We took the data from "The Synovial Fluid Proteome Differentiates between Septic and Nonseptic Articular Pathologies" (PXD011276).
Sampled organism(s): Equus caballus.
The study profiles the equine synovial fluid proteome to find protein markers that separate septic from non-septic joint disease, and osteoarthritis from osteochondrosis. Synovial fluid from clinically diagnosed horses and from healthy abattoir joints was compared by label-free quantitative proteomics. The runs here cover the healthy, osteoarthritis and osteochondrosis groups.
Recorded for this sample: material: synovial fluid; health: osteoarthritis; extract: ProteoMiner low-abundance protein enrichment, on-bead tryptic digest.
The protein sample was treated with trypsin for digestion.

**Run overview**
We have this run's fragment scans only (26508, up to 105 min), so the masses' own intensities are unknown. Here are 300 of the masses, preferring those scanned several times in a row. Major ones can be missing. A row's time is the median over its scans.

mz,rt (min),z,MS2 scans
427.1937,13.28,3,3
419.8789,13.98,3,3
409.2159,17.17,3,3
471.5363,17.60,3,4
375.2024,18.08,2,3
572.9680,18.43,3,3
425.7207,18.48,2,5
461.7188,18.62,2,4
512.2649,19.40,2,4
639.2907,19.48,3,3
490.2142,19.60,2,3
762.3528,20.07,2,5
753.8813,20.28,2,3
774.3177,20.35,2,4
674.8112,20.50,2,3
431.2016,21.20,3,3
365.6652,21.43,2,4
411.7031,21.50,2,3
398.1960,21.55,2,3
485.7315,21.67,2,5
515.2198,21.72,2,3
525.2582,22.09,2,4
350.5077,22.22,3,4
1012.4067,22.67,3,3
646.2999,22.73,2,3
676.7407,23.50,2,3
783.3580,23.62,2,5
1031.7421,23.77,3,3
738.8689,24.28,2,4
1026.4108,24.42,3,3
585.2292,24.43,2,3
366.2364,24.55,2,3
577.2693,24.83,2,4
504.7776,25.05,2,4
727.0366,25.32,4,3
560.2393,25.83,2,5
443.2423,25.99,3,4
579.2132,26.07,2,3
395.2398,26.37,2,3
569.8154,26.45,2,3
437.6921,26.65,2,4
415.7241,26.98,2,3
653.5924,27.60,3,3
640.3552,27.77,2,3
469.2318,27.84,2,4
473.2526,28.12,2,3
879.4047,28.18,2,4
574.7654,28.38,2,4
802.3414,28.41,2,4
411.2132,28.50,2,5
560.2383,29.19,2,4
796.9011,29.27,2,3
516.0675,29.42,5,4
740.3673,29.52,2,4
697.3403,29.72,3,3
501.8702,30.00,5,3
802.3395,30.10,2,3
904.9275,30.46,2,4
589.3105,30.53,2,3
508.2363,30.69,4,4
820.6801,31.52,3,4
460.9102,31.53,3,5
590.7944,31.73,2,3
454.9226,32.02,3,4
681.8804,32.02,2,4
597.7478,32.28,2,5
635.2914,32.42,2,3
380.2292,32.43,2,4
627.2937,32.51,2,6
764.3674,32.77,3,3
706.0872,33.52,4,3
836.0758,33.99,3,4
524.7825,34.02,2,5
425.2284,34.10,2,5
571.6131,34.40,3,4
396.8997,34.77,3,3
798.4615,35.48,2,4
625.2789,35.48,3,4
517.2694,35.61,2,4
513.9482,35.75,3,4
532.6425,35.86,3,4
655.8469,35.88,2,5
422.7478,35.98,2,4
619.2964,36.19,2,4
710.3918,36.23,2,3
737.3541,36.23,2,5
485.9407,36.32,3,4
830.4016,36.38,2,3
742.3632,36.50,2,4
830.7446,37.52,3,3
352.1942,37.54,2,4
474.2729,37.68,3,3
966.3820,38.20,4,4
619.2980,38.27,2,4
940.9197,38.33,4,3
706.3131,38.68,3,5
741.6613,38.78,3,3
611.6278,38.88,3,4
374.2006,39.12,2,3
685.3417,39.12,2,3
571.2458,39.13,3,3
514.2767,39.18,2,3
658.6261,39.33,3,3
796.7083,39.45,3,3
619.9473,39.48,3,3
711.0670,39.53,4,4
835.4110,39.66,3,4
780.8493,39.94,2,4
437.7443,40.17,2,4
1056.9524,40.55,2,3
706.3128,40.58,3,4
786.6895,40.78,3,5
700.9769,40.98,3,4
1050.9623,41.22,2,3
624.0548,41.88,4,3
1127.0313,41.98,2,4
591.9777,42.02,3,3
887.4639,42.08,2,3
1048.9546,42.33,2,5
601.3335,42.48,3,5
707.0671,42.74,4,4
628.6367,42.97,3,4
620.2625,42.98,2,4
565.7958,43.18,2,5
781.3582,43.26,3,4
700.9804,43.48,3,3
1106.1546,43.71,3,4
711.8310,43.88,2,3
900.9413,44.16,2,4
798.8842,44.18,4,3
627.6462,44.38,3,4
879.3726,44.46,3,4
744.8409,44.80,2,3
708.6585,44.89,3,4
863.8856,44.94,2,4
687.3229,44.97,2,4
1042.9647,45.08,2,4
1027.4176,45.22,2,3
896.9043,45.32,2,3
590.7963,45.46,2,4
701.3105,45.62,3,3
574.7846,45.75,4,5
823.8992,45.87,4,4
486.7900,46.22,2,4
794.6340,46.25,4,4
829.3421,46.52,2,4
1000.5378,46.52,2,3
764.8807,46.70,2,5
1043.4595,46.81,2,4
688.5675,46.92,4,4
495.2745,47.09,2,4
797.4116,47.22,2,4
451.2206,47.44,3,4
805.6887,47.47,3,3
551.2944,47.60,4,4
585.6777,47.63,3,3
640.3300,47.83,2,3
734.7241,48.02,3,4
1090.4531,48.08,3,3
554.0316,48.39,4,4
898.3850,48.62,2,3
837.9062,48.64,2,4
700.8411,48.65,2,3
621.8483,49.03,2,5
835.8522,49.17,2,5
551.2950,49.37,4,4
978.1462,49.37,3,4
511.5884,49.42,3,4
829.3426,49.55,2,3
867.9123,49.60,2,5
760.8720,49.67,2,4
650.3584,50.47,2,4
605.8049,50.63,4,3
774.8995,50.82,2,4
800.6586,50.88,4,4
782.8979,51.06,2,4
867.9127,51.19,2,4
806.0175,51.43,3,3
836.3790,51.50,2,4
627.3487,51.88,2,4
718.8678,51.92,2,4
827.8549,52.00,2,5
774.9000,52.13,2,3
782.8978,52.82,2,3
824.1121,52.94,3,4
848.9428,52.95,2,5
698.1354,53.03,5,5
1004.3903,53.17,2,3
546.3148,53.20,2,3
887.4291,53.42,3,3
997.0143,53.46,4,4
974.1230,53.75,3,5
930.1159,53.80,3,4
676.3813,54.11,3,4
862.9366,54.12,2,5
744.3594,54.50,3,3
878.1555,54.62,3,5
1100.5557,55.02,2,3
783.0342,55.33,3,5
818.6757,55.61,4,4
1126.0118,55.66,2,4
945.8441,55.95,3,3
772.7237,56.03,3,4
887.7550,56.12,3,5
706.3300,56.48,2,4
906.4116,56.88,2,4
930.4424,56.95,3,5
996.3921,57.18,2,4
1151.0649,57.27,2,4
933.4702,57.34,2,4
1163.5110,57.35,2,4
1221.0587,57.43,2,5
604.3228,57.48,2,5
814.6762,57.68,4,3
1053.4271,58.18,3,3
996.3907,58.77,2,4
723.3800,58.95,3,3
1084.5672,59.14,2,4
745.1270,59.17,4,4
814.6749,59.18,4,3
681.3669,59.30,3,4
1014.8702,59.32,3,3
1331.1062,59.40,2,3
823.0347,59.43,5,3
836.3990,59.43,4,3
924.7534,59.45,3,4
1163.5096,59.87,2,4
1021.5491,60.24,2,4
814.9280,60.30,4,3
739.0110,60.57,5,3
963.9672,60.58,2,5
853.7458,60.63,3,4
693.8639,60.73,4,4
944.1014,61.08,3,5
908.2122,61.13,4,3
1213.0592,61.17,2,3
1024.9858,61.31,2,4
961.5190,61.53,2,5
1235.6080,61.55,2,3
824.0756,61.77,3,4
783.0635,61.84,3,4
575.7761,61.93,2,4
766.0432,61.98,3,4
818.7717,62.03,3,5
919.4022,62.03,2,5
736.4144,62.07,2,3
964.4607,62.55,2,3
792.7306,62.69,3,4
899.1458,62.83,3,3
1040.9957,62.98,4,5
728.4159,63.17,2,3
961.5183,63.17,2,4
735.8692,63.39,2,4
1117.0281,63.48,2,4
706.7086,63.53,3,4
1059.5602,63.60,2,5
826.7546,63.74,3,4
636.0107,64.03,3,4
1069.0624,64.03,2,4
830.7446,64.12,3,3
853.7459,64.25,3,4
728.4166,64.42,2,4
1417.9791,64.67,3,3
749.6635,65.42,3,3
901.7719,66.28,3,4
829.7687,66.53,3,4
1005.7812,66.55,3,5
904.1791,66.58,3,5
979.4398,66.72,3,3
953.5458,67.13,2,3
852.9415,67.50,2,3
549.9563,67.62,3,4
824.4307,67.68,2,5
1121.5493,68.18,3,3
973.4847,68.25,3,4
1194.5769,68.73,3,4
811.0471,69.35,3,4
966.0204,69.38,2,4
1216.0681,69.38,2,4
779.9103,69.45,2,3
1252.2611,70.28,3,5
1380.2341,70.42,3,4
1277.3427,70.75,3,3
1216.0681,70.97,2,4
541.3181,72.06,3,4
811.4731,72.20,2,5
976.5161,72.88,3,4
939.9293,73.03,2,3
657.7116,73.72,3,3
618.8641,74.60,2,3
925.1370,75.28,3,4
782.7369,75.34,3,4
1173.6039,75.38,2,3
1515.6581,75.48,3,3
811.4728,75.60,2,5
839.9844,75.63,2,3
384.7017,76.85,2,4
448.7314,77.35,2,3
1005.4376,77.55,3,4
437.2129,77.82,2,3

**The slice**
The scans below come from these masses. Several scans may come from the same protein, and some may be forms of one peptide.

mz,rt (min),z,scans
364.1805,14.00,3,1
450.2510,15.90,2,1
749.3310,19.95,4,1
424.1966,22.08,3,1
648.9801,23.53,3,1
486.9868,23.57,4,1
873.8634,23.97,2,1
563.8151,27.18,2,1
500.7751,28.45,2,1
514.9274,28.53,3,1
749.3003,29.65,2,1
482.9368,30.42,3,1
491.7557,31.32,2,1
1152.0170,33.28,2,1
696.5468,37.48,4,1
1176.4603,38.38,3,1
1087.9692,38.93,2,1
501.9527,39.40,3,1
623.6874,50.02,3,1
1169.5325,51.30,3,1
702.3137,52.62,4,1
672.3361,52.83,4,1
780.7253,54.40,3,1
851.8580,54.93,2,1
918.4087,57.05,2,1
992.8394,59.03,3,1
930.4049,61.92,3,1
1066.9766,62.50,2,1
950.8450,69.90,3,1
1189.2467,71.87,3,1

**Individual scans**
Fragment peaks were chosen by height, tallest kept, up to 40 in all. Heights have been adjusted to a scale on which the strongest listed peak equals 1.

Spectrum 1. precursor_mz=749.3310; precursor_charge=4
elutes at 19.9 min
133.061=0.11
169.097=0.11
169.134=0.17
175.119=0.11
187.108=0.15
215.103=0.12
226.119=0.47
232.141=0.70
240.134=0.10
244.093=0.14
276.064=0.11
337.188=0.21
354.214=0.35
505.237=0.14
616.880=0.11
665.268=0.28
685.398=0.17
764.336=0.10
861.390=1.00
Peaks accounted for:
  175.12 y1 +R
  232.14 y2 +G
  505.24 y5 +ASD
  665.27 y6 +C(+57.02)
  764.34 y7 +V
  861.39 y8 +P
  215.10 b2 +VD
  187.11 a2
  226.12 internal-PQ
  244.09 internal-DQ
  276.06 internal-DC(+57.02)
  354.21 internal-PQK
Possible identities:
1. VDQDKDKDC(+57.02)SLDC(+57.02)GGSPQKPVC(+57.02)ASDGR [90%]

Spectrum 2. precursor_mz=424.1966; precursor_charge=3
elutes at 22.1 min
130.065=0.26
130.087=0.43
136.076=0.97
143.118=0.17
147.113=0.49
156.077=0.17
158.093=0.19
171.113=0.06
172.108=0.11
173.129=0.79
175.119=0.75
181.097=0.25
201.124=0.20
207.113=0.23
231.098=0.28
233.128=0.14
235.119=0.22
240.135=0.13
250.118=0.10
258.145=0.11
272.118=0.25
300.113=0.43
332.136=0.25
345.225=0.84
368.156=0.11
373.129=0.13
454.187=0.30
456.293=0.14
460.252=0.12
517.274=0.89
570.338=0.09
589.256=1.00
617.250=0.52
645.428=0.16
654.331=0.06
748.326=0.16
Peaks accounted for:
  175.12 y1 +R
  345.23 y3 +GL
  460.25 y4 +D
  517.27 y5 +G
  654.33 y6 +H
  300.11 b2 +C(+39.99)R
  454.19 b4 +PG
  617.25 b5 +Y
  158.09 y1-NH3
  272.12 a2
  589.26 a5
  143.12 internal-GL-CO
  171.11 internal-GL
  136.08 immonium Y
Possible identities:
1. C(+39.99)RPGYHGDGLR [75%]
2. another sequence or form [25%]

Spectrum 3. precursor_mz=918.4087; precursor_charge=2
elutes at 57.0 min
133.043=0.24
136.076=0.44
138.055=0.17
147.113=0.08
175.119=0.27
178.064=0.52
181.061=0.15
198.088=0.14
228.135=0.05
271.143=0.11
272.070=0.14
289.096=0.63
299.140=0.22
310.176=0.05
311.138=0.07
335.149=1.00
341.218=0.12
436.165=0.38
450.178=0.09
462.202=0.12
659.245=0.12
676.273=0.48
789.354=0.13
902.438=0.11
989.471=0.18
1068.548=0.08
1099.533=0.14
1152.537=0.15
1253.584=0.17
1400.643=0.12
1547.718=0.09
Peaks accounted for:
  175.12 y1 +R
  335.15 y2 +C(+57.02)
  450.18 y3 +D
  676.27 y5 +PE
  789.35 y6 +L
  902.44 y7 +L
  989.47 y8 +S
  1152.54 y9 +Y
  1253.58 y10 +T
  1400.64 y11 +F
  1547.72 y12 +F
  289.10 b2 +C(+57.02)Q
  436.17 b3 +F
  659.25 y5-NH3
  272.07 b2-NH3
  133.04 a1
  136.08 immonium Y
Possible identities:
1. C(+57.02)QFFTYSLLPEDC(+57.02)R [99%]

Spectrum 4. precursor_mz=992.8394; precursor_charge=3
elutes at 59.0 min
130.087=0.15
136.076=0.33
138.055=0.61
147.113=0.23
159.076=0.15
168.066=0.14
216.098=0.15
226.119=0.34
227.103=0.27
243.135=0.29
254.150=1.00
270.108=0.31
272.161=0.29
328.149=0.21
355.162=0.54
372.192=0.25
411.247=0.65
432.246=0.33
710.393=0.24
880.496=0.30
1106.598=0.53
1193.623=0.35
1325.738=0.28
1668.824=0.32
Peaks accounted for:
  411.25 y3 +HVR
  710.39 y6 +AID
  880.50 y8 +GL
  1106.60 y10 +PE
  1193.62 y11 +S
  1668.82 y16
  159.08 b2 +AS
  272.16 b3 +L
  432.25 y8-NH3++
  254.15 b3-H2O
  226.12 internal-PGA
  227.10 internal-EP
  243.14 internal-LE
  328.15 internal-PET
  355.16 internal-EPGA
Possible identities:
1. ASLEPGAEPETIISSGLMSPEGLAIDHVR [90%]

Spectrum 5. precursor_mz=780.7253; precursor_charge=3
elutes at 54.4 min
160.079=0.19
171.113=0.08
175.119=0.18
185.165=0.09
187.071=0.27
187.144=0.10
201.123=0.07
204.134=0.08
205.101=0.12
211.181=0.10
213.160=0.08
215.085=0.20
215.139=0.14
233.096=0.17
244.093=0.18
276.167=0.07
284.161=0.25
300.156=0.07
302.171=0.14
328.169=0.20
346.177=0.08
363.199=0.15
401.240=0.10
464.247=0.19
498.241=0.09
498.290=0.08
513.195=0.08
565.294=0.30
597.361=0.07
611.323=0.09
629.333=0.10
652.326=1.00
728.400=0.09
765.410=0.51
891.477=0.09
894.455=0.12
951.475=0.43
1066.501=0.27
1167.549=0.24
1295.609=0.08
Peaks accounted for:
  175.12 y1 +R
  276.17 y2 +T
  363.20 y3 +S
  464.25 y4 +T
  565.29 y5 +T
  652.33 y6 +S
  765.41 y7 +I
  894.46 y8 +E
  951.48 y9 +G
  1066.50 y10 +D
  1167.55 y11 +T
  1295.61 y13 +GA
  233.10 b2 +MT
  346.18 b3 +I
  215.09 b2-H2O
  328.17 b3-H2O
  629.33 b6-H2O
  728.40 b7-H2O
  205.10 a2
  171.11 internal-LG
  185.17 internal-LV-CO
  187.07 internal-GE
  187.14 internal-TI-CO
  201.12 internal-IS
  213.16 internal-LV
  215.14 internal-TI
  244.09 internal-GEG
  284.16 internal-TIS-H2O
  300.16 internal-LGE
  302.17 internal-TIS
  401.24 internal-STLV
Possible identities:
1. MTISTLVLGEGATDGEISTTSTR [99%]

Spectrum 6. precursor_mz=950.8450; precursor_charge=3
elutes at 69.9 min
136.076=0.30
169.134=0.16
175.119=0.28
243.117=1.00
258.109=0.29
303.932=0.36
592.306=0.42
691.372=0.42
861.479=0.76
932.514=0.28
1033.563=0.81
Peaks accounted for:
  175.12 y1 +R
  592.31 y5
  691.37 y6 +V
  861.48 y8 +GI
  932.51 y9 +A
  1033.56 y10 +T
  258.11 b3 +AGE
Possible identities:
1. AGEFVVALGSPFSLQNTVTAGIVSTTQR [90%]

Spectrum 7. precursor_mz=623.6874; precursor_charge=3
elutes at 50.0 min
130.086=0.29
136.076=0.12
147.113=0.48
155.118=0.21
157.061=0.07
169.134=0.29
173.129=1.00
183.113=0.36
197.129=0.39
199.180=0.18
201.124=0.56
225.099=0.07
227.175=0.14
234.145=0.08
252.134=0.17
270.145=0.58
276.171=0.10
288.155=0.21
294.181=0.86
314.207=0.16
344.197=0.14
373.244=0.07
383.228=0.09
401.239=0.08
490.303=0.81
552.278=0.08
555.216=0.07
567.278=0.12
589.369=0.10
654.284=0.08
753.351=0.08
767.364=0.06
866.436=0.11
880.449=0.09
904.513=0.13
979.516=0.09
Peaks accounted for:
  147.11 y1 +K
  294.18 y2 +F
  197.13 y3++ +V
  490.30 y4 +P
  589.37 y5 +V
  904.51 y8 +TDV
  201.12 b2 +LS
  288.16 b3 +S
  401.24 b4 +L
  130.09 y1-NH3
  276.17 y2-H2O
  183.11 b2-H2O
  270.15 b3-H2O
  383.23 b4-H2O
  173.13 a2
  373.24 a4
  199.18 internal-LL-CO
  225.10 internal-SH
  227.18 internal-LL
  314.21 internal-SLL
  344.20 internal-PVF
Possible identities:
1. LSSLLLNSHTDVVPVFK [99%]

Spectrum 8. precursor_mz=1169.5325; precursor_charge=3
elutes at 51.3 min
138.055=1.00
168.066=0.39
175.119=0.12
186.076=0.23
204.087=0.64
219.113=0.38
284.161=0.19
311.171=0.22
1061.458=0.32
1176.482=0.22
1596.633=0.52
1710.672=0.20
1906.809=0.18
Peaks accounted for:
  175.12 y1 +R
  1061.46 y10
  1176.48 y11 +D
  1596.63 y14 +PC(+57.02)Y
  1710.67 y15 +N
  1906.81 y17 +PV
  219.11 b2 +FA
  311.17 internal-PVN
Possible identities:
1. FALTSLVGPAGGDSEPTPVNPC(+57.02)YDGSHAC(+57.02)AMTAR [60%]
2. another sequence or form [40%]

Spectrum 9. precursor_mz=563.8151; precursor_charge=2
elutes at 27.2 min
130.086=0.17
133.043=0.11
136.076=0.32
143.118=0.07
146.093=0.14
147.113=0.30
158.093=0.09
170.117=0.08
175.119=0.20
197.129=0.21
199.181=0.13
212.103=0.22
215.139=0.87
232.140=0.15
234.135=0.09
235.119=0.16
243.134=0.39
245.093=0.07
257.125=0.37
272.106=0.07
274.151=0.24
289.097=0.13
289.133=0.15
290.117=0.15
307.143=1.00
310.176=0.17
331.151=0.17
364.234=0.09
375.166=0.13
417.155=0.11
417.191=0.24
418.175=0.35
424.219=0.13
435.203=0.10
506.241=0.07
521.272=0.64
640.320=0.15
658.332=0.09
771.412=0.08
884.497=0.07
Peaks accounted for:
  147.11 y1 +K
  310.18 y2 +Y
  424.22 y3 +N
  521.27 y4 +P
  658.33 y5 +H
  771.41 y6 +I
  884.50 y7 +I
  243.13 b2 +EI
  130.09 y1-NH3
  215.14 a2
  364.23 internal-IIH
  375.17 internal-PNY
  136.08 immonium Y
Possible identities:
1. EIIIHPNYK [99%]

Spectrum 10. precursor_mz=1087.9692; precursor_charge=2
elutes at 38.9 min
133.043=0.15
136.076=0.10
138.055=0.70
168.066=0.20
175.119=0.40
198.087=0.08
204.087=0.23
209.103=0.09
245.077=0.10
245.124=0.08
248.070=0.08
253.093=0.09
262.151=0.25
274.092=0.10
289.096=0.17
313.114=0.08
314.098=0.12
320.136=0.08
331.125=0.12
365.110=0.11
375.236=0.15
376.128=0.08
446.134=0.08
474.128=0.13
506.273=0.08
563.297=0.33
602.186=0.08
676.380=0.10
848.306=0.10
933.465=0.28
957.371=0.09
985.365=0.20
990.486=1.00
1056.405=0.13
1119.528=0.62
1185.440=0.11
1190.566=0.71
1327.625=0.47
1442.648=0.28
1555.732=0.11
Peaks accounted for:
  175.12 y1 +R
  262.15 y2 +S
  375.24 y3 +I
  506.27 y4 +M
  563.30 y5 +G
  676.38 y6 +L
  933.47 y8 +PC(+57.02)
  990.49 y9 +G
  1119.53 y10 +E
  1190.57 y11 +A
  1327.63 y12 +H
  1442.65 y13 +D
  1555.73 y14 +L
  245.08 b2 +ED
  848.31 b7
  985.37 b8 +H
  1056.41 b9 +A
  1185.44 b10 +E
  245.12 y2-NH3
  314.10 b3-H2O
  474.13 b4-H2O
  602.19 b5-H2O
  957.37 a8
  209.10 internal-HA
  248.07 internal-SC(+57.02)
  253.09 internal-DH
  289.10 internal-C(+57.02)Q
  376.13 internal-SC(+57.02)Q
  133.04 immonium C(cam)
Possible identities:
1. EDSC(+57.02)QLDHAEGPC(+57.02)LGMISR [99%]

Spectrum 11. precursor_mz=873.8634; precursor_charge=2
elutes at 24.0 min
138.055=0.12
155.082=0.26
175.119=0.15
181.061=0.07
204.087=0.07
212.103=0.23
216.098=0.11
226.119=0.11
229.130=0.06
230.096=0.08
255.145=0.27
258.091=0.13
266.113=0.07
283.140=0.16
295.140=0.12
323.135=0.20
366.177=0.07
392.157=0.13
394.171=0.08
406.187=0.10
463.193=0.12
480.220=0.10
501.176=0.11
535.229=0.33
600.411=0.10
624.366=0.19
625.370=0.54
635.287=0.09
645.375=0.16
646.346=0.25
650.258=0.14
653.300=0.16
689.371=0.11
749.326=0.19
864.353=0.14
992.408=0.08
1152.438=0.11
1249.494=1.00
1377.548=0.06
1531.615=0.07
Peaks accounted for:
  175.12 y1 +R
  406.19 y3 +C(+57.02)A
  535.23 y4 +E
  650.26 y5 +D
  749.33 y6 +V
  864.35 y7 +D
  992.41 y8 +Q
  1152.44 y9 +C(+57.02)
  1249.49 y10 +P
  1377.55 y12 +GA
  1531.62 y14 +GP
  216.10 b2 +SQ
  229.13 y2-NH3
  480.22 b6-H2O
  212.10 internal-GPG
  226.12 internal-PGA
  283.14 internal-QGP
  501.18 internal-PC(+57.02)QD
Possible identities:
1. SQGPGAPC(+57.02)QDVDEC(+57.02)AR [99%]

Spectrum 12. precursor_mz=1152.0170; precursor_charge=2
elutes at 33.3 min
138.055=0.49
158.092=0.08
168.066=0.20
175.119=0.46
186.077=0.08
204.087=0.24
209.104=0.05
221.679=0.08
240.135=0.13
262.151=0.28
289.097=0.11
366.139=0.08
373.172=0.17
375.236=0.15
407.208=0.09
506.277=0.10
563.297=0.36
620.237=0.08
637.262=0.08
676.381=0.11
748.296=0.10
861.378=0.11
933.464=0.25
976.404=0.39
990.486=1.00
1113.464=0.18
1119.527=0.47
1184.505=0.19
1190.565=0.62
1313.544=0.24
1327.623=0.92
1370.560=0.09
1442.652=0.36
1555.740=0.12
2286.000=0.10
Against scan 10, this peptide measures about 128.10 Da heavier. The peaks in common include scan 10's y6, y8, y9, y10, y11, y12, y13 and y14. Shifted by that mass: that scan's b2 to 373.17 (b3 here), b7 to 976.40 (b8 here), b8 to 1113.46 (b9 here), b9 to 1184.51 (b10 here), b10 to 1313.54 (b11 here).
Peaks accounted for:
  175.12 y1 +R
  262.15 y2 +S
  375.24 y3 +I
  506.28 y4 +M
  563.30 y5 +G
  676.38 y6 +L
  933.46 y8 +PC(+57.02)
  990.49 y9 +G
  1119.53 y10 +E
  1190.57 y11 +A
  1327.62 y12 +H
  1442.65 y13 +D
  1555.74 y14 +L
  373.17 b3 +KED
  620.24 b5 +SC(+57.02)
  748.30 b6 +Q
  861.38 b7 +L
  976.40 b8 +D
  1113.46 b9 +H
  1184.51 b10 +A
  1313.54 b11 +E
  1370.56 b12 +G
  158.09 y1-NH3
  240.14 b2-H2O
  209.10 internal-HA
  289.10 internal-C(+57.02)Q
Possible identities:
1. KEDSC(+57.02)QLDHAEGPC(+57.02)LGMISR [99%]

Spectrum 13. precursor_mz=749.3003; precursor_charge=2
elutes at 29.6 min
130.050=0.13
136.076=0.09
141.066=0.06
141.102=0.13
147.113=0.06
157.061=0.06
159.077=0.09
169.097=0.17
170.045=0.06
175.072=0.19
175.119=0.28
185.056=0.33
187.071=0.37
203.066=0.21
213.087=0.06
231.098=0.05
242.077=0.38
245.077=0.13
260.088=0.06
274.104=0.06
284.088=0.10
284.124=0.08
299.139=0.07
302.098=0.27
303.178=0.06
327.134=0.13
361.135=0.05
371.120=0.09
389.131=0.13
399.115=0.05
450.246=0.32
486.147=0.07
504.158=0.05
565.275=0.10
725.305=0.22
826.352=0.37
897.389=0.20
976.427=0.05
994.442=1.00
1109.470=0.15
Peaks accounted for:
  175.12 y1 +R
  303.18 y2 +Q
  450.25 y3 +F
  565.28 y4 +D
  725.31 y5 +C(+57.02)
  826.35 y6 +T
  897.39 y7 +A
  994.44 y8 +P
  1109.47 y9 +D
  203.07 b2 +DS
  260.09 b3 +G
  389.13 b4 +E
  504.16 b5 +D
  976.43 y8-H2O
  185.06 b2-H2O
  242.08 b3-H2O
  371.12 b4-H2O
  486.15 b5-H2O
  175.07 a2
  361.14 a4
  141.10 internal-PA-CO
  159.08 internal-GE-CO
  169.10 internal-PA
  187.07 internal-GE
  213.09 internal-DP
  245.08 internal-ED
  274.10 internal-SGE
  284.09 internal-GED-H2O
  284.12 internal-DPA
  302.10 internal-GED
Possible identities:
1. DSGEDPATC(+57.02)DFQR [99%]

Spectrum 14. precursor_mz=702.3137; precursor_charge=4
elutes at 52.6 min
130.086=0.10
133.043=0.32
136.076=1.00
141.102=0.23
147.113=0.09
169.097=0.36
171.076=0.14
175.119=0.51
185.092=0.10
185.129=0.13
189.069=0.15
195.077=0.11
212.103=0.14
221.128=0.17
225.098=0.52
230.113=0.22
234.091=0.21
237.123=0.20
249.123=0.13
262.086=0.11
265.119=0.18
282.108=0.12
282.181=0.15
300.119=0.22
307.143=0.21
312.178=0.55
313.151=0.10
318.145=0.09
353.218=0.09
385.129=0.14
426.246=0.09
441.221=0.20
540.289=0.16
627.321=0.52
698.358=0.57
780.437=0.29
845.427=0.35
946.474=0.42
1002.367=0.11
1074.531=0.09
Peaks accounted for:
  175.12 y1 +R
  312.18 y2 +H
  441.22 y3 +E
  540.29 y4 +V
  627.32 y5 +S
  698.36 y6 +A
  845.43 y7 +F
  946.47 y8 +T
  1074.53 y9 +Q
  262.09 b2 +C(+57.02)T
  133.04 a1
  234.09 a2
  212.10 internal-TQ-H2O
  221.13 internal-FT-CO
  230.11 internal-TQ
  237.12 internal-TY-CO
  249.12 internal-FT
  265.12 internal-TY
  136.08 immonium Y
Possible identities:
1. C(+57.02)TDSIHC(+57.02)QFFTYATQTFASVEHR [99%]

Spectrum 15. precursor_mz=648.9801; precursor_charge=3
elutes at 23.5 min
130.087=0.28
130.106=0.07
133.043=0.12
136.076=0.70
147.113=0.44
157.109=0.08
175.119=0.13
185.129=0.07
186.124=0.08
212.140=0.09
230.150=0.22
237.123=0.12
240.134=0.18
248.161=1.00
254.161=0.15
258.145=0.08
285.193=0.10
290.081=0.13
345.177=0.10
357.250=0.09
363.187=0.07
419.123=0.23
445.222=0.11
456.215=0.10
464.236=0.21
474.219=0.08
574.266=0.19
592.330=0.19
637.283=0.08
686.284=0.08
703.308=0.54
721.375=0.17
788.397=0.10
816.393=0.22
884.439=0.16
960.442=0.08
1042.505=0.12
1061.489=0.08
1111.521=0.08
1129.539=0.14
Peaks accounted for:
  147.11 y1 +K
  248.16 y2 +T
  363.19 y3 +D
  464.24 y4 +T
  592.33 y5 +K
  721.38 y6 +E
  884.44 y7 +Y
  1042.51 y9 +GT
  1129.54 y10 +S
  186.12 b2 +KG
  285.19 b3 +V
  445.22 b4 +C(+57.02)
  574.27 b5 +E
  703.31 b6 +E
  816.39 b7 +I
  960.44 b9 +SG
  1061.49 b10 +T
  130.09 y1-NH3
  230.15 y2-H2O
  345.18 y3-H2O
  1111.52 y10-H2O
  686.28 b6-NH3
  788.40 a7
  240.13 internal-EK-H2O
  258.15 internal-EK
  290.08 internal-C(+57.02)E
  419.12 internal-C(+57.02)EE
  474.22 internal-EKTD
  133.04 immonium C(cam)
  136.08 immonium Y
Possible identities:
1. KGVC(+57.02)EEISGTYEKTDTK [99%]

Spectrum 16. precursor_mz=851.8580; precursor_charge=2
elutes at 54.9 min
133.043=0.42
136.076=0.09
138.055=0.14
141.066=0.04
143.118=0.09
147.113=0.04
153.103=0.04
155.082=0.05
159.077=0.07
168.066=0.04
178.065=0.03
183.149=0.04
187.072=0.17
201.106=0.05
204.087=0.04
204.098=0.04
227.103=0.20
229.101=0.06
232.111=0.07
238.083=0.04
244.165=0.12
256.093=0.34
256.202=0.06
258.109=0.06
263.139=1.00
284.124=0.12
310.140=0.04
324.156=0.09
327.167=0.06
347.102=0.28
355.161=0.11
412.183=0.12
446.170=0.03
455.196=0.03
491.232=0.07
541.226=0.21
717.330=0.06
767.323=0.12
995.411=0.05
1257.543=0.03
Peaks accounted for:
  263.14 y2 +PF
  491.23 y4 +PM
  717.33 y6 +PE
  1257.54 y11
  187.07 b2 +GE
  347.10 b3 +C(+57.02)
  446.17 b4 +V
  159.08 a2
  284.12 internal-PGE
  324.16 internal-PEP
  355.16 internal-QEP
  412.18 internal-PGEQ
  455.20 internal-PEPM
  541.23 internal-PGEQE
  133.04 immonium C(cam)
Possible identities:
1. GEC(+57.02)VPGEQEPEPMPF [85%]
2. another sequence or form [15%]

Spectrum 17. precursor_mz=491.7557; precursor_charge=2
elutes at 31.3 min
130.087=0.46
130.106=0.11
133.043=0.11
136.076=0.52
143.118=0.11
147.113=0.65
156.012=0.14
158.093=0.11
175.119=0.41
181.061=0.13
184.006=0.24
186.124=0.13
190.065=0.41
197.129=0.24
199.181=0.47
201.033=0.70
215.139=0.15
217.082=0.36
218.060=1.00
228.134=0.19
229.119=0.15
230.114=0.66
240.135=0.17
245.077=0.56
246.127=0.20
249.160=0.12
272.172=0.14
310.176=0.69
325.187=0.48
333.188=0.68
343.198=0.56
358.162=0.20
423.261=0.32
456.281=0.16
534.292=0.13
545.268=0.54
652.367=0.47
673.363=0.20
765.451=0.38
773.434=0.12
Peaks accounted for:
  147.11 y1 +K
  310.18 y2 +Y
  423.26 y3 +L
  652.37 y5 +TQ
  765.45 y6 +L
  218.06 b2 +GC(+57.02)
  130.09 y1-NH3
  534.29 y4-NH3
  190.07 a2
  325.19 internal-LTQ-H2O
  343.20 internal-LTQ
  456.28 internal-LTQL
  133.04 immonium C(cam)
  136.08 immonium Y
Possible identities:
1. GC(+57.02)LTQLYK [99%]

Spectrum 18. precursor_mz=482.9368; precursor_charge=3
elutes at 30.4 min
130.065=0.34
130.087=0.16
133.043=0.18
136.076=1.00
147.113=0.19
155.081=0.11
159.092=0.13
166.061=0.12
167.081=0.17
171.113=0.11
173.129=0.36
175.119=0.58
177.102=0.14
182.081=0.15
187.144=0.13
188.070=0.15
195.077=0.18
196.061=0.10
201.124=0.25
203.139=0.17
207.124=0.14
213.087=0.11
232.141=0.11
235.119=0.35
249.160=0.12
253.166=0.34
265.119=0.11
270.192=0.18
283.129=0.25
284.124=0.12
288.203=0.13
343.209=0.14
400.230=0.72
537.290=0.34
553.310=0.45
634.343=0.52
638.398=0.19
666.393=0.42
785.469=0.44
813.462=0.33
Peaks accounted for:
  175.12 y1 +R
  343.21 y3 +PA
  400.23 y4 +G
  537.29 y5 +H
  634.34 y6 +P
  270.19 b2 +LR
  553.31 b5 +PGE
  666.39 b6 +L
  813.46 b7 +F
  253.17 b2-NH3
  638.40 a6
  785.47 a7
  284.12 internal-PGE
Possible identities:
1. LRPGELFPHGPAR [99%]

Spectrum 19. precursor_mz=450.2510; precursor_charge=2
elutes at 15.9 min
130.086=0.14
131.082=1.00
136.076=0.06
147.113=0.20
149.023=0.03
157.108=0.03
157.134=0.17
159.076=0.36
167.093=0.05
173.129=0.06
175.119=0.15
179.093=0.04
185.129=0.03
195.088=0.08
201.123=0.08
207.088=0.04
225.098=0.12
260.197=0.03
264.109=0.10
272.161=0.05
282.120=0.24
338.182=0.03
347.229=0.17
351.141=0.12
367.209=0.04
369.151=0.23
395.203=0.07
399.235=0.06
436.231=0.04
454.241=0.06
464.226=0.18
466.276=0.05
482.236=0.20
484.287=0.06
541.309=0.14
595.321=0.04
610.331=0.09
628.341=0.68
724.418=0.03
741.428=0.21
Peaks accounted for:
  147.11 y1 +K
  260.20 y2 +L
  347.23 y3 +S
  484.29 y4 +H
  541.31 y5 +G
  628.34 y6 +S
  741.43 y7 +I
  159.08 b2 +SA
  272.16 b3 +I
  130.09 y1-NH3
  466.28 y4-H2O
  610.33 y6-H2O
  131.08 a2
  157.13 internal-AI-CO
  167.09 internal-GH-CO
  173.13 internal-IS-CO
  185.13 internal-AI
  195.09 internal-GH
  201.12 internal-IS
  207.09 internal-HS-H2O
  225.10 internal-HS
  264.11 internal-SGH-H2O
  282.12 internal-SGH
  338.18 internal-HSL
  369.15 internal-SGHS
  395.20 internal-ISGH
Possible identities:
1. SAISGHSLK [99%]

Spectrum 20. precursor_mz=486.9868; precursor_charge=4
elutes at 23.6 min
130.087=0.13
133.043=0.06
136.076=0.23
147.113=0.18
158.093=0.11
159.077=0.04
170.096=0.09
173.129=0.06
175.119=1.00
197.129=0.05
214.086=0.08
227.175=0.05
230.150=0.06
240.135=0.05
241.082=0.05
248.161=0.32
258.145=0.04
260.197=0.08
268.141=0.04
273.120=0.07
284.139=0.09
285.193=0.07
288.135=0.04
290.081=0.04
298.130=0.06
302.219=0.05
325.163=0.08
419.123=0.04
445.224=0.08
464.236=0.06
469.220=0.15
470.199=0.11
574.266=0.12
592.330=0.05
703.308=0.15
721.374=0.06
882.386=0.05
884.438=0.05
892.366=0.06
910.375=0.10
The same neutral mass as scan 15, at another charge and at about the same time. The peaks in common include scan 15's b5, b6, y1, y2, y4, y5, y6 and y7.
Peaks accounted for:
  147.11 y1 +K
  248.16 y2 +T
  464.24 y4 +TD
  592.33 y5 +K
  721.37 y6 +E
  884.44 y7 +Y
  285.19 b3 +KGV
  445.22 b4 +C(+57.02)
  574.27 b5 +E
  703.31 b6 +E
  130.09 y1-NH3
  230.15 y2-H2O
  240.14 internal-ISG-H2O
  258.15 internal-ISG
  419.12 internal-C(+57.02)EE
  133.04 immonium C(cam)
  136.08 immonium Y
Possible identities:
1. KGVC(+57.02)EEISGTYEKTDTK [99%]

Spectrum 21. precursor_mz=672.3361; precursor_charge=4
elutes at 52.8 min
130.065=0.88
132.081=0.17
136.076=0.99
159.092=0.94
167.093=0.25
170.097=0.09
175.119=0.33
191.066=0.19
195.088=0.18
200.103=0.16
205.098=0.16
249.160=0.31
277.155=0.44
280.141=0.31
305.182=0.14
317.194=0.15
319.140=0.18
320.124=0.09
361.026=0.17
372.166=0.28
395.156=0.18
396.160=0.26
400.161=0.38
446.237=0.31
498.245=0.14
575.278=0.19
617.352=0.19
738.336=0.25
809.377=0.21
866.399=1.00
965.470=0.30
Peaks accounted for:
  175.12 y1 +R
  317.19 y3 +AA
  446.24 y4 +E
  575.28 y5 +E
  738.34 y6 +Y
  809.38 y7 +A
  866.40 y8 +G
  965.47 y9 +V
  280.14 b3 +AAH
  498.25 b5 +FA
  200.10 internal-AQ
  136.08 immonium Y
  159.09 immonium W
Possible identities:
1. AAHFAPTHAFLATWAQVGAYEEAAR [90%]

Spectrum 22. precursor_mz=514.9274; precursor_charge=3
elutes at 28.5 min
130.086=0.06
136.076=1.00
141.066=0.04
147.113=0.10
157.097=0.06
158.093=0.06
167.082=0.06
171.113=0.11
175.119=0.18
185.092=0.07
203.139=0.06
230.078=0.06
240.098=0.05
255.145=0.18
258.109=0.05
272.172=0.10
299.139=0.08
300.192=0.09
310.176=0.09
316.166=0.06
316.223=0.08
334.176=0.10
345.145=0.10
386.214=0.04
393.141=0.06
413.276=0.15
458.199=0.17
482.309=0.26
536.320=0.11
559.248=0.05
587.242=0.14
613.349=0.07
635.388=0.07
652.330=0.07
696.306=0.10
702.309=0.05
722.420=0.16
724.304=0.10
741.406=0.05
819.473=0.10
Peaks accounted for:
  175.12 y1 +R
  536.32 y4 +TLF
  635.39 y5 +V
  722.42 y6 +S
  819.47 y7 +P
  458.20 b4
  587.24 b5 +E
  724.30 b6 +H
  158.09 y1-NH3
  559.25 a5
  696.31 a6
Possible identities:
1. GREDEHPSVTLFR [99%]

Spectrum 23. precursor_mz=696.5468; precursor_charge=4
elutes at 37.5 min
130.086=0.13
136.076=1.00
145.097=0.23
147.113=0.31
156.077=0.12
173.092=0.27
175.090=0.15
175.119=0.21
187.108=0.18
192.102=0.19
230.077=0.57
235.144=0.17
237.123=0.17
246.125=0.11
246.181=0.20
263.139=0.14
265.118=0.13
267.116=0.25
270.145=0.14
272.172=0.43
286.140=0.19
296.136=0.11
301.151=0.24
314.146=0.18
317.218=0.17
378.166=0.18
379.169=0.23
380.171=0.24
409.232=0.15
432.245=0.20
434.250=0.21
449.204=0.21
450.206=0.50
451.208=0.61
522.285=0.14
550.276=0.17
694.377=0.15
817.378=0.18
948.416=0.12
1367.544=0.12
Peaks accounted for:
  175.12 y1 +R
  272.17 y2 +P
  409.23 y3 +H
  817.38 y6 +C(+57.02)TF
  948.42 y7 +M
  1367.54 y10 +C(+57.02)QM
  230.08 b3 +GGD
  286.14 internal-TPS
  449.20 internal-YTPS
  136.08 immonium Y
Possible identities:
1. GGDVTAMYTPSAQHC(+57.02)QMMC(+57.02)TFHPR [90%]

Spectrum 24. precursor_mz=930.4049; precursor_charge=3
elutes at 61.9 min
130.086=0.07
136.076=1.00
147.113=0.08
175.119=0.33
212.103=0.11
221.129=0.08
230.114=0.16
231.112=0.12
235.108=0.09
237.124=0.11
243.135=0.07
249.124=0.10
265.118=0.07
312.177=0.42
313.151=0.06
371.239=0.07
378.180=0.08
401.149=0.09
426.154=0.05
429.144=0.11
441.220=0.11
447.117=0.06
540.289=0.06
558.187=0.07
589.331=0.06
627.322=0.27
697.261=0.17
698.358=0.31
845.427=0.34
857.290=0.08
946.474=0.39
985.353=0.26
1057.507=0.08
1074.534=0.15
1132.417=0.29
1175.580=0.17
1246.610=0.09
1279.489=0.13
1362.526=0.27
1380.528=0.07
Against scan 14, this peptide measures about 17.03 Da lighter. The peaks in common include that scan's y2, y3, y4, y5, y6, y7, y8 and y9.
Peaks accounted for:
  175.12 y1 +R
  312.18 y2 +H
  441.22 y3 +E
  540.29 y4 +V
  627.32 y5 +S
  698.36 y6 +A
  845.43 y7 +F
  946.47 y8 +T
  1074.53 y9 +Q
  1175.58 y10 +T
  1246.61 y11 +A
  447.12 b4
  697.26 b6 +IH
  857.29 b7 +C(+57.02)
  985.35 b8 +Q
  1132.42 b9 +F
  1279.49 b10 +F
  1380.53 b11 +T
  1057.51 y9-NH3
  1362.53 b11-H2O
  212.10 internal-TQ-H2O
  221.13 internal-FT-CO
  230.11 internal-TQ
  231.11 internal-FT-H2O
  235.11 internal-YA
  237.12 internal-TY-CO
  249.12 internal-FT
  265.12 internal-TY
  426.15 internal-HC(+57.02)Q
  136.08 immonium Y
Possible identities:
1. C(+39.99)TDSIHC(+57.02)QFFTYATQTFASVEHR [70%]
2. another sequence or form [30%]

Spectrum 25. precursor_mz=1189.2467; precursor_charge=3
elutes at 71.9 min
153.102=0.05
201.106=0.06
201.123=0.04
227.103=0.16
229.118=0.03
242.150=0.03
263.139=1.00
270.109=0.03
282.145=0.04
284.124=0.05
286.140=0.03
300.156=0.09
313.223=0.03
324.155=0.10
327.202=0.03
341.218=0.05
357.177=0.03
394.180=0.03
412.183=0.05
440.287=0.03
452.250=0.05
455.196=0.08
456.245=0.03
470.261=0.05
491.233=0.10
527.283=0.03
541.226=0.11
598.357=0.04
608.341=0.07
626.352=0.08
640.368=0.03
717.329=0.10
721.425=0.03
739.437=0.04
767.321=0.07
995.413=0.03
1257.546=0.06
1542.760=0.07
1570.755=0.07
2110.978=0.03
Against scan 16, the neutral mass is about 1863.02 Da heavier. Recurring here: scan 16's y2, y4, y6 and y11.
Peaks accounted for:
  263.14 y2 +PF
  394.18 y3 +M
  491.23 y4 +P
  717.33 y6 +PE
  1257.55 y11
  229.12 b2 +EV
  300.16 b3 +A
  470.26 b5 +LG
  626.35 b7 +VG
  739.44 b8 +I
  282.15 b3-H2O
  452.25 b5-H2O
  608.34 b7-H2O
  721.43 b8-H2O
  201.12 a2
  598.36 a7
  227.10 internal-EP
  242.15 internal-ALG
  270.11 internal-PGD
  284.12 internal-PGE
  324.16 internal-PEP
  327.20 internal-LGVG
  341.22 internal-VALG
  412.18 internal-PGEQ
  455.20 internal-PEPM
  541.23 internal-PGEQE
Possible identities:
1. EVALGVGIPGDSIVTLADRGEC(+57.02)VPGEQEPEPMPF [90%]

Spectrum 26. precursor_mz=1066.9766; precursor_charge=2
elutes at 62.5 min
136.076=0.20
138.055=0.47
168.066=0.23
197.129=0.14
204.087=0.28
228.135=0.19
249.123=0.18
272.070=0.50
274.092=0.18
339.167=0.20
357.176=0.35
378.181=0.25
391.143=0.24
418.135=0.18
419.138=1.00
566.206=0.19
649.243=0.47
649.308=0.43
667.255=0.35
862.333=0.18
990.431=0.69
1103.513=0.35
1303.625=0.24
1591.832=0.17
Peaks accounted for:
  649.31 y5
  990.43 y8 +PED
  1103.51 y9 +L
  1303.63 y11 +SL
  272.07 b2 +C(+57.02)Q(-17.03)
  419.14 b3 +F
  566.21 b4 +F
  667.26 b5 +T
  649.24 b5-H2O
  391.14 a3
  249.12 internal-FT
  136.08 immonium Y
Possible identities:
1. C(+57.02)Q(-17.03)FFTYSLLPEDC(+57.02)RGEK [75%]
2. another sequence or form [25%]

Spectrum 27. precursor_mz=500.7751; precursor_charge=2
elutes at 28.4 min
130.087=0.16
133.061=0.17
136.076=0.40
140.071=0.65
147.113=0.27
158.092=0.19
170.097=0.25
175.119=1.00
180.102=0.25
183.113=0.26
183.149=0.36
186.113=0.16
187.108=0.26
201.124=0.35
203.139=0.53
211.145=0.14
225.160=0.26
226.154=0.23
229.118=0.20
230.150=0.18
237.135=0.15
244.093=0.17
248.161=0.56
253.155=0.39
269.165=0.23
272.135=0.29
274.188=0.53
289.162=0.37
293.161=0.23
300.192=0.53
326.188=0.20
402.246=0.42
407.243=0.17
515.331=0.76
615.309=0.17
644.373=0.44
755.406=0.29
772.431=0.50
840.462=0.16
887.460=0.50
Peaks accounted for:
  175.12 y1 +R
  289.16 y2 +N
  402.25 y3 +I
  515.33 y4 +L
  644.37 y5 +E
  772.43 y6 +Q
  887.46 y7 +D
  229.12 b2 +ID
  158.09 y1-NH3
  272.14 y2-NH3
  755.41 y6-NH3
  201.12 a2
Possible identities:
1. IDQELINR [99%]

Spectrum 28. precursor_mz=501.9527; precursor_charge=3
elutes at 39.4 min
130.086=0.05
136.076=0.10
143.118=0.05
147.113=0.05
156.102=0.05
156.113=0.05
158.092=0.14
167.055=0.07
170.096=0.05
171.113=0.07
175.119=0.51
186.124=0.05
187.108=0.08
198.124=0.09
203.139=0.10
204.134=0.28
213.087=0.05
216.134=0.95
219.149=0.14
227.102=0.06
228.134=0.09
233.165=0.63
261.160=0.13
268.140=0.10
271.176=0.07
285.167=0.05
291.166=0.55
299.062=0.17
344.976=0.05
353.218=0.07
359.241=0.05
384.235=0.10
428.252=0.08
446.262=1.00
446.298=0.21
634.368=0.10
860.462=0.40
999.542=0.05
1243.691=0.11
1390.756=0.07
Peaks accounted for:
  175.12 y1 +R
  359.24 y3 +AL
  634.37 y5 +FQ
  860.46 y7 +PE
  1243.69 y10 +VQR
  1390.76 y11 +F
  261.16 b2 +LF
  158.09 y1-NH3
  271.18 y2-NH3
  999.54 b8-H2O
  233.17 a2
  384.24 internal-VQR
Possible identities:
1. LFVQRPEFQALR [99%]

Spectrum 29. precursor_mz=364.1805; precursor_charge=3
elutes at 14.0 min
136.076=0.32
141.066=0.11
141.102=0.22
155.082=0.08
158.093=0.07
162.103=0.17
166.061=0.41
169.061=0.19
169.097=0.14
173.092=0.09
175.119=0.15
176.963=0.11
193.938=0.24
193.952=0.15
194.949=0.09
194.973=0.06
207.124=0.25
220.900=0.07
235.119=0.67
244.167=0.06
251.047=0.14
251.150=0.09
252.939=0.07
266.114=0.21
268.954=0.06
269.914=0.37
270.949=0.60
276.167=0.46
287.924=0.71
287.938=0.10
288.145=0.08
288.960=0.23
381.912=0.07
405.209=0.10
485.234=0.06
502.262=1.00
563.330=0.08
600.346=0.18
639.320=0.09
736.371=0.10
Peaks accounted for:
  175.12 y1 +R
  276.17 y2 +T
  405.21 y3 +E
  502.26 y4 +P
  639.32 y5 +H
  736.37 y6 +P
  158.09 y1-NH3
  485.23 y4-NH3
  169.06 b2-H2O
  266.11 b3-H2O
Possible identities:
1. EGPAPHPETR [99%]

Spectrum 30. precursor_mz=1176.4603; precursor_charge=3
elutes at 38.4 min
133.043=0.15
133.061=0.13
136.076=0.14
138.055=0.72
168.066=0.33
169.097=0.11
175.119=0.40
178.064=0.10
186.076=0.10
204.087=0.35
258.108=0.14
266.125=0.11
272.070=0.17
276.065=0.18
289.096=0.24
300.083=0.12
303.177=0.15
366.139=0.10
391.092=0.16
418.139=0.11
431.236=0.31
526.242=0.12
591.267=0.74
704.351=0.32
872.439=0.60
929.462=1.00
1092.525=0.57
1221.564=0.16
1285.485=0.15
Peaks accounted for:
  175.12 y1 +R
  303.18 y2 +Q
  431.24 y4 +GA
  591.27 y5 +C(+57.02)
  704.35 y6 +I
  872.44 y8 +PA
  929.46 y9 +G
  1092.53 y10 +Y
  1221.56 y11 +E
  276.07 b2 +DC(+57.02)
  391.09 b3 +D
  1285.49 b13
  169.10 internal-PA
  258.11 internal-QE
  266.13 internal-HAG
  289.10 internal-C(+57.02)Q
  418.14 internal-EC(+57.02)Q
  526.24 internal-PGYHA
  133.04 immonium C(cam)
  136.08 immonium Y
Possible identities:
1. DC(+57.02)DPGYHAGPGGTC(+57.02)DDVDEC(+57.02)QEYGPAIC(+57.02)GAQR [90%]

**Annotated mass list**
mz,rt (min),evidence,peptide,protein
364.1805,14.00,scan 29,EGPAPHPETR,NID2
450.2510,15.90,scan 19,SAISGHSLK,KLKB1
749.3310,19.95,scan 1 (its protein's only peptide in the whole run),VDQDKDKDC(+57.02)SLDC(+57.02)GGSPQKPVC(+57.02)ASDGR,SMOC2 (rests on one peptide)
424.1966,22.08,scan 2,C(+39.99)RPGYHGDGLR (uncertain),"NID2, if the peptide is right"
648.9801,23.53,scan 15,KGVC(+57.02)EEISGTYEKTDTK,AMBP
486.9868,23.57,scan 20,KGVC(+57.02)EEISGTYEKTDTK,AMBP
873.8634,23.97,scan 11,SQGPGAPC(+57.02)QDVDEC(+57.02)AR,LTBP4
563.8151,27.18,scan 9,EIIIHPNYK,KLKB1
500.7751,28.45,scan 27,IDQELINR,WARS1
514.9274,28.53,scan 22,GREDEHPSVTLFR,ACY1
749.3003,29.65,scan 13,DSGEDPATC(+57.02)DFQR,SPP2
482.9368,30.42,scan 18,LRPGELFPHGPAR,NID2
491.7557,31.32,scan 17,GC(+57.02)LTQLYK,KLKB1
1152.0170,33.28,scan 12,KEDSC(+57.02)QLDHAEGPC(+57.02)LGMISR,AMBP
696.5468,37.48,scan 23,GGDVTAMYTPSAQHC(+57.02)QMMC(+57.02)TFHPR,KLKB1
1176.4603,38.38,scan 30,DC(+57.02)DPGYHAGPGGTC(+57.02)DDVDEC(+57.02)QEYGPAIC(+57.02)GAQR,LTBP4
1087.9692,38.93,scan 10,EDSC(+57.02)QLDHAEGPC(+57.02)LGMISR,AMBP
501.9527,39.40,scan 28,LFVQRPEFQALR,ACY1
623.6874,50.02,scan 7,LSSLLLNSHTDVVPVFK,ACY1
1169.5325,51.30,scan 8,FALTSLVGPAGGDSEPTPVNPC(+57.02)YDGSHAC(+57.02)AMTAR (uncertain),"NID2, if the peptide is right"
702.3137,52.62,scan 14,C(+57.02)TDSIHC(+57.02)QFFTYATQTFASVEHR,KLKB1
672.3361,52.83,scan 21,AAHFAPTHAFLATWAQVGAYEEAAR,NID2
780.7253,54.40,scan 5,MTISTLVLGEGATDGEISTTSTR,AMBP
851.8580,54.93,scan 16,GEC(+57.02)VPGEQEPEPMPF,AMBP
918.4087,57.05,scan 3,C(+57.02)QFFTYSLLPEDC(+57.02)R,KLKB1
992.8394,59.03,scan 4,ASLEPGAEPETIISSGLMSPEGLAIDHVR,NID2
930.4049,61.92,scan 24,C(+39.99)TDSIHC(+57.02)QFFTYATQTFASVEHR (uncertain),"KLKB1, if the peptide is right"
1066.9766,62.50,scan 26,C(+57.02)Q(-17.03)FFTYSLLPEDC(+57.02)RGEK (uncertain),"KLKB1, if the peptide is right"
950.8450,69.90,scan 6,AGEFVVALGSPFSLQNTVTAGIVSTTQR,HTRA4
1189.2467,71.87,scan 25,EVALGVGIPGDSIVTLADRGEC(+57.02)VPGEQEPEPMPF,AMBP

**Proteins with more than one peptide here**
- Scans 3, 9, 14, 17, 19 and 23: 6 peptides of Kallikrein B1 (KLKB1, A0A9L0S4R5). These scans cover residues 20-27, 33-56, 94-102, 141-163, 328-341 and 468-476 of its 637 residues. Scans 24 and 26 may belong here too.
- Scans 4, 18, 21 and 29: 4 peptides of Nidogen 2 (NID2, F6VYL1). These scans cover residues 28-40, 144-168, 435-444 and 1182-1210 of its 1388 residues. Scans 2 and 8 may belong here too.
- Scans 5, 10, 12, 15, 16, 20 and 25: 6 peptides of Protein AMBP (AMBP, A0A5F5PEG5). These scans cover residues 63-85, 88-104, 167-200 and 227-246 of its 352 residues.
- Scans 7, 22 and 28: 3 peptides of N-acyl-aliphatic-L-amino acid amidohydrolase (ACY1, F6R8T8). These scans cover residues 5-17, 72-88 and 157-168 of its 408 residues.
- Scans 11 and 30: 2 peptides of Latent-transforming growth factor beta-binding protein 4 (LTBP4, A0A3Q2HSB7). These scans cover residues 676-691 and 922-953 of its 1515 residues.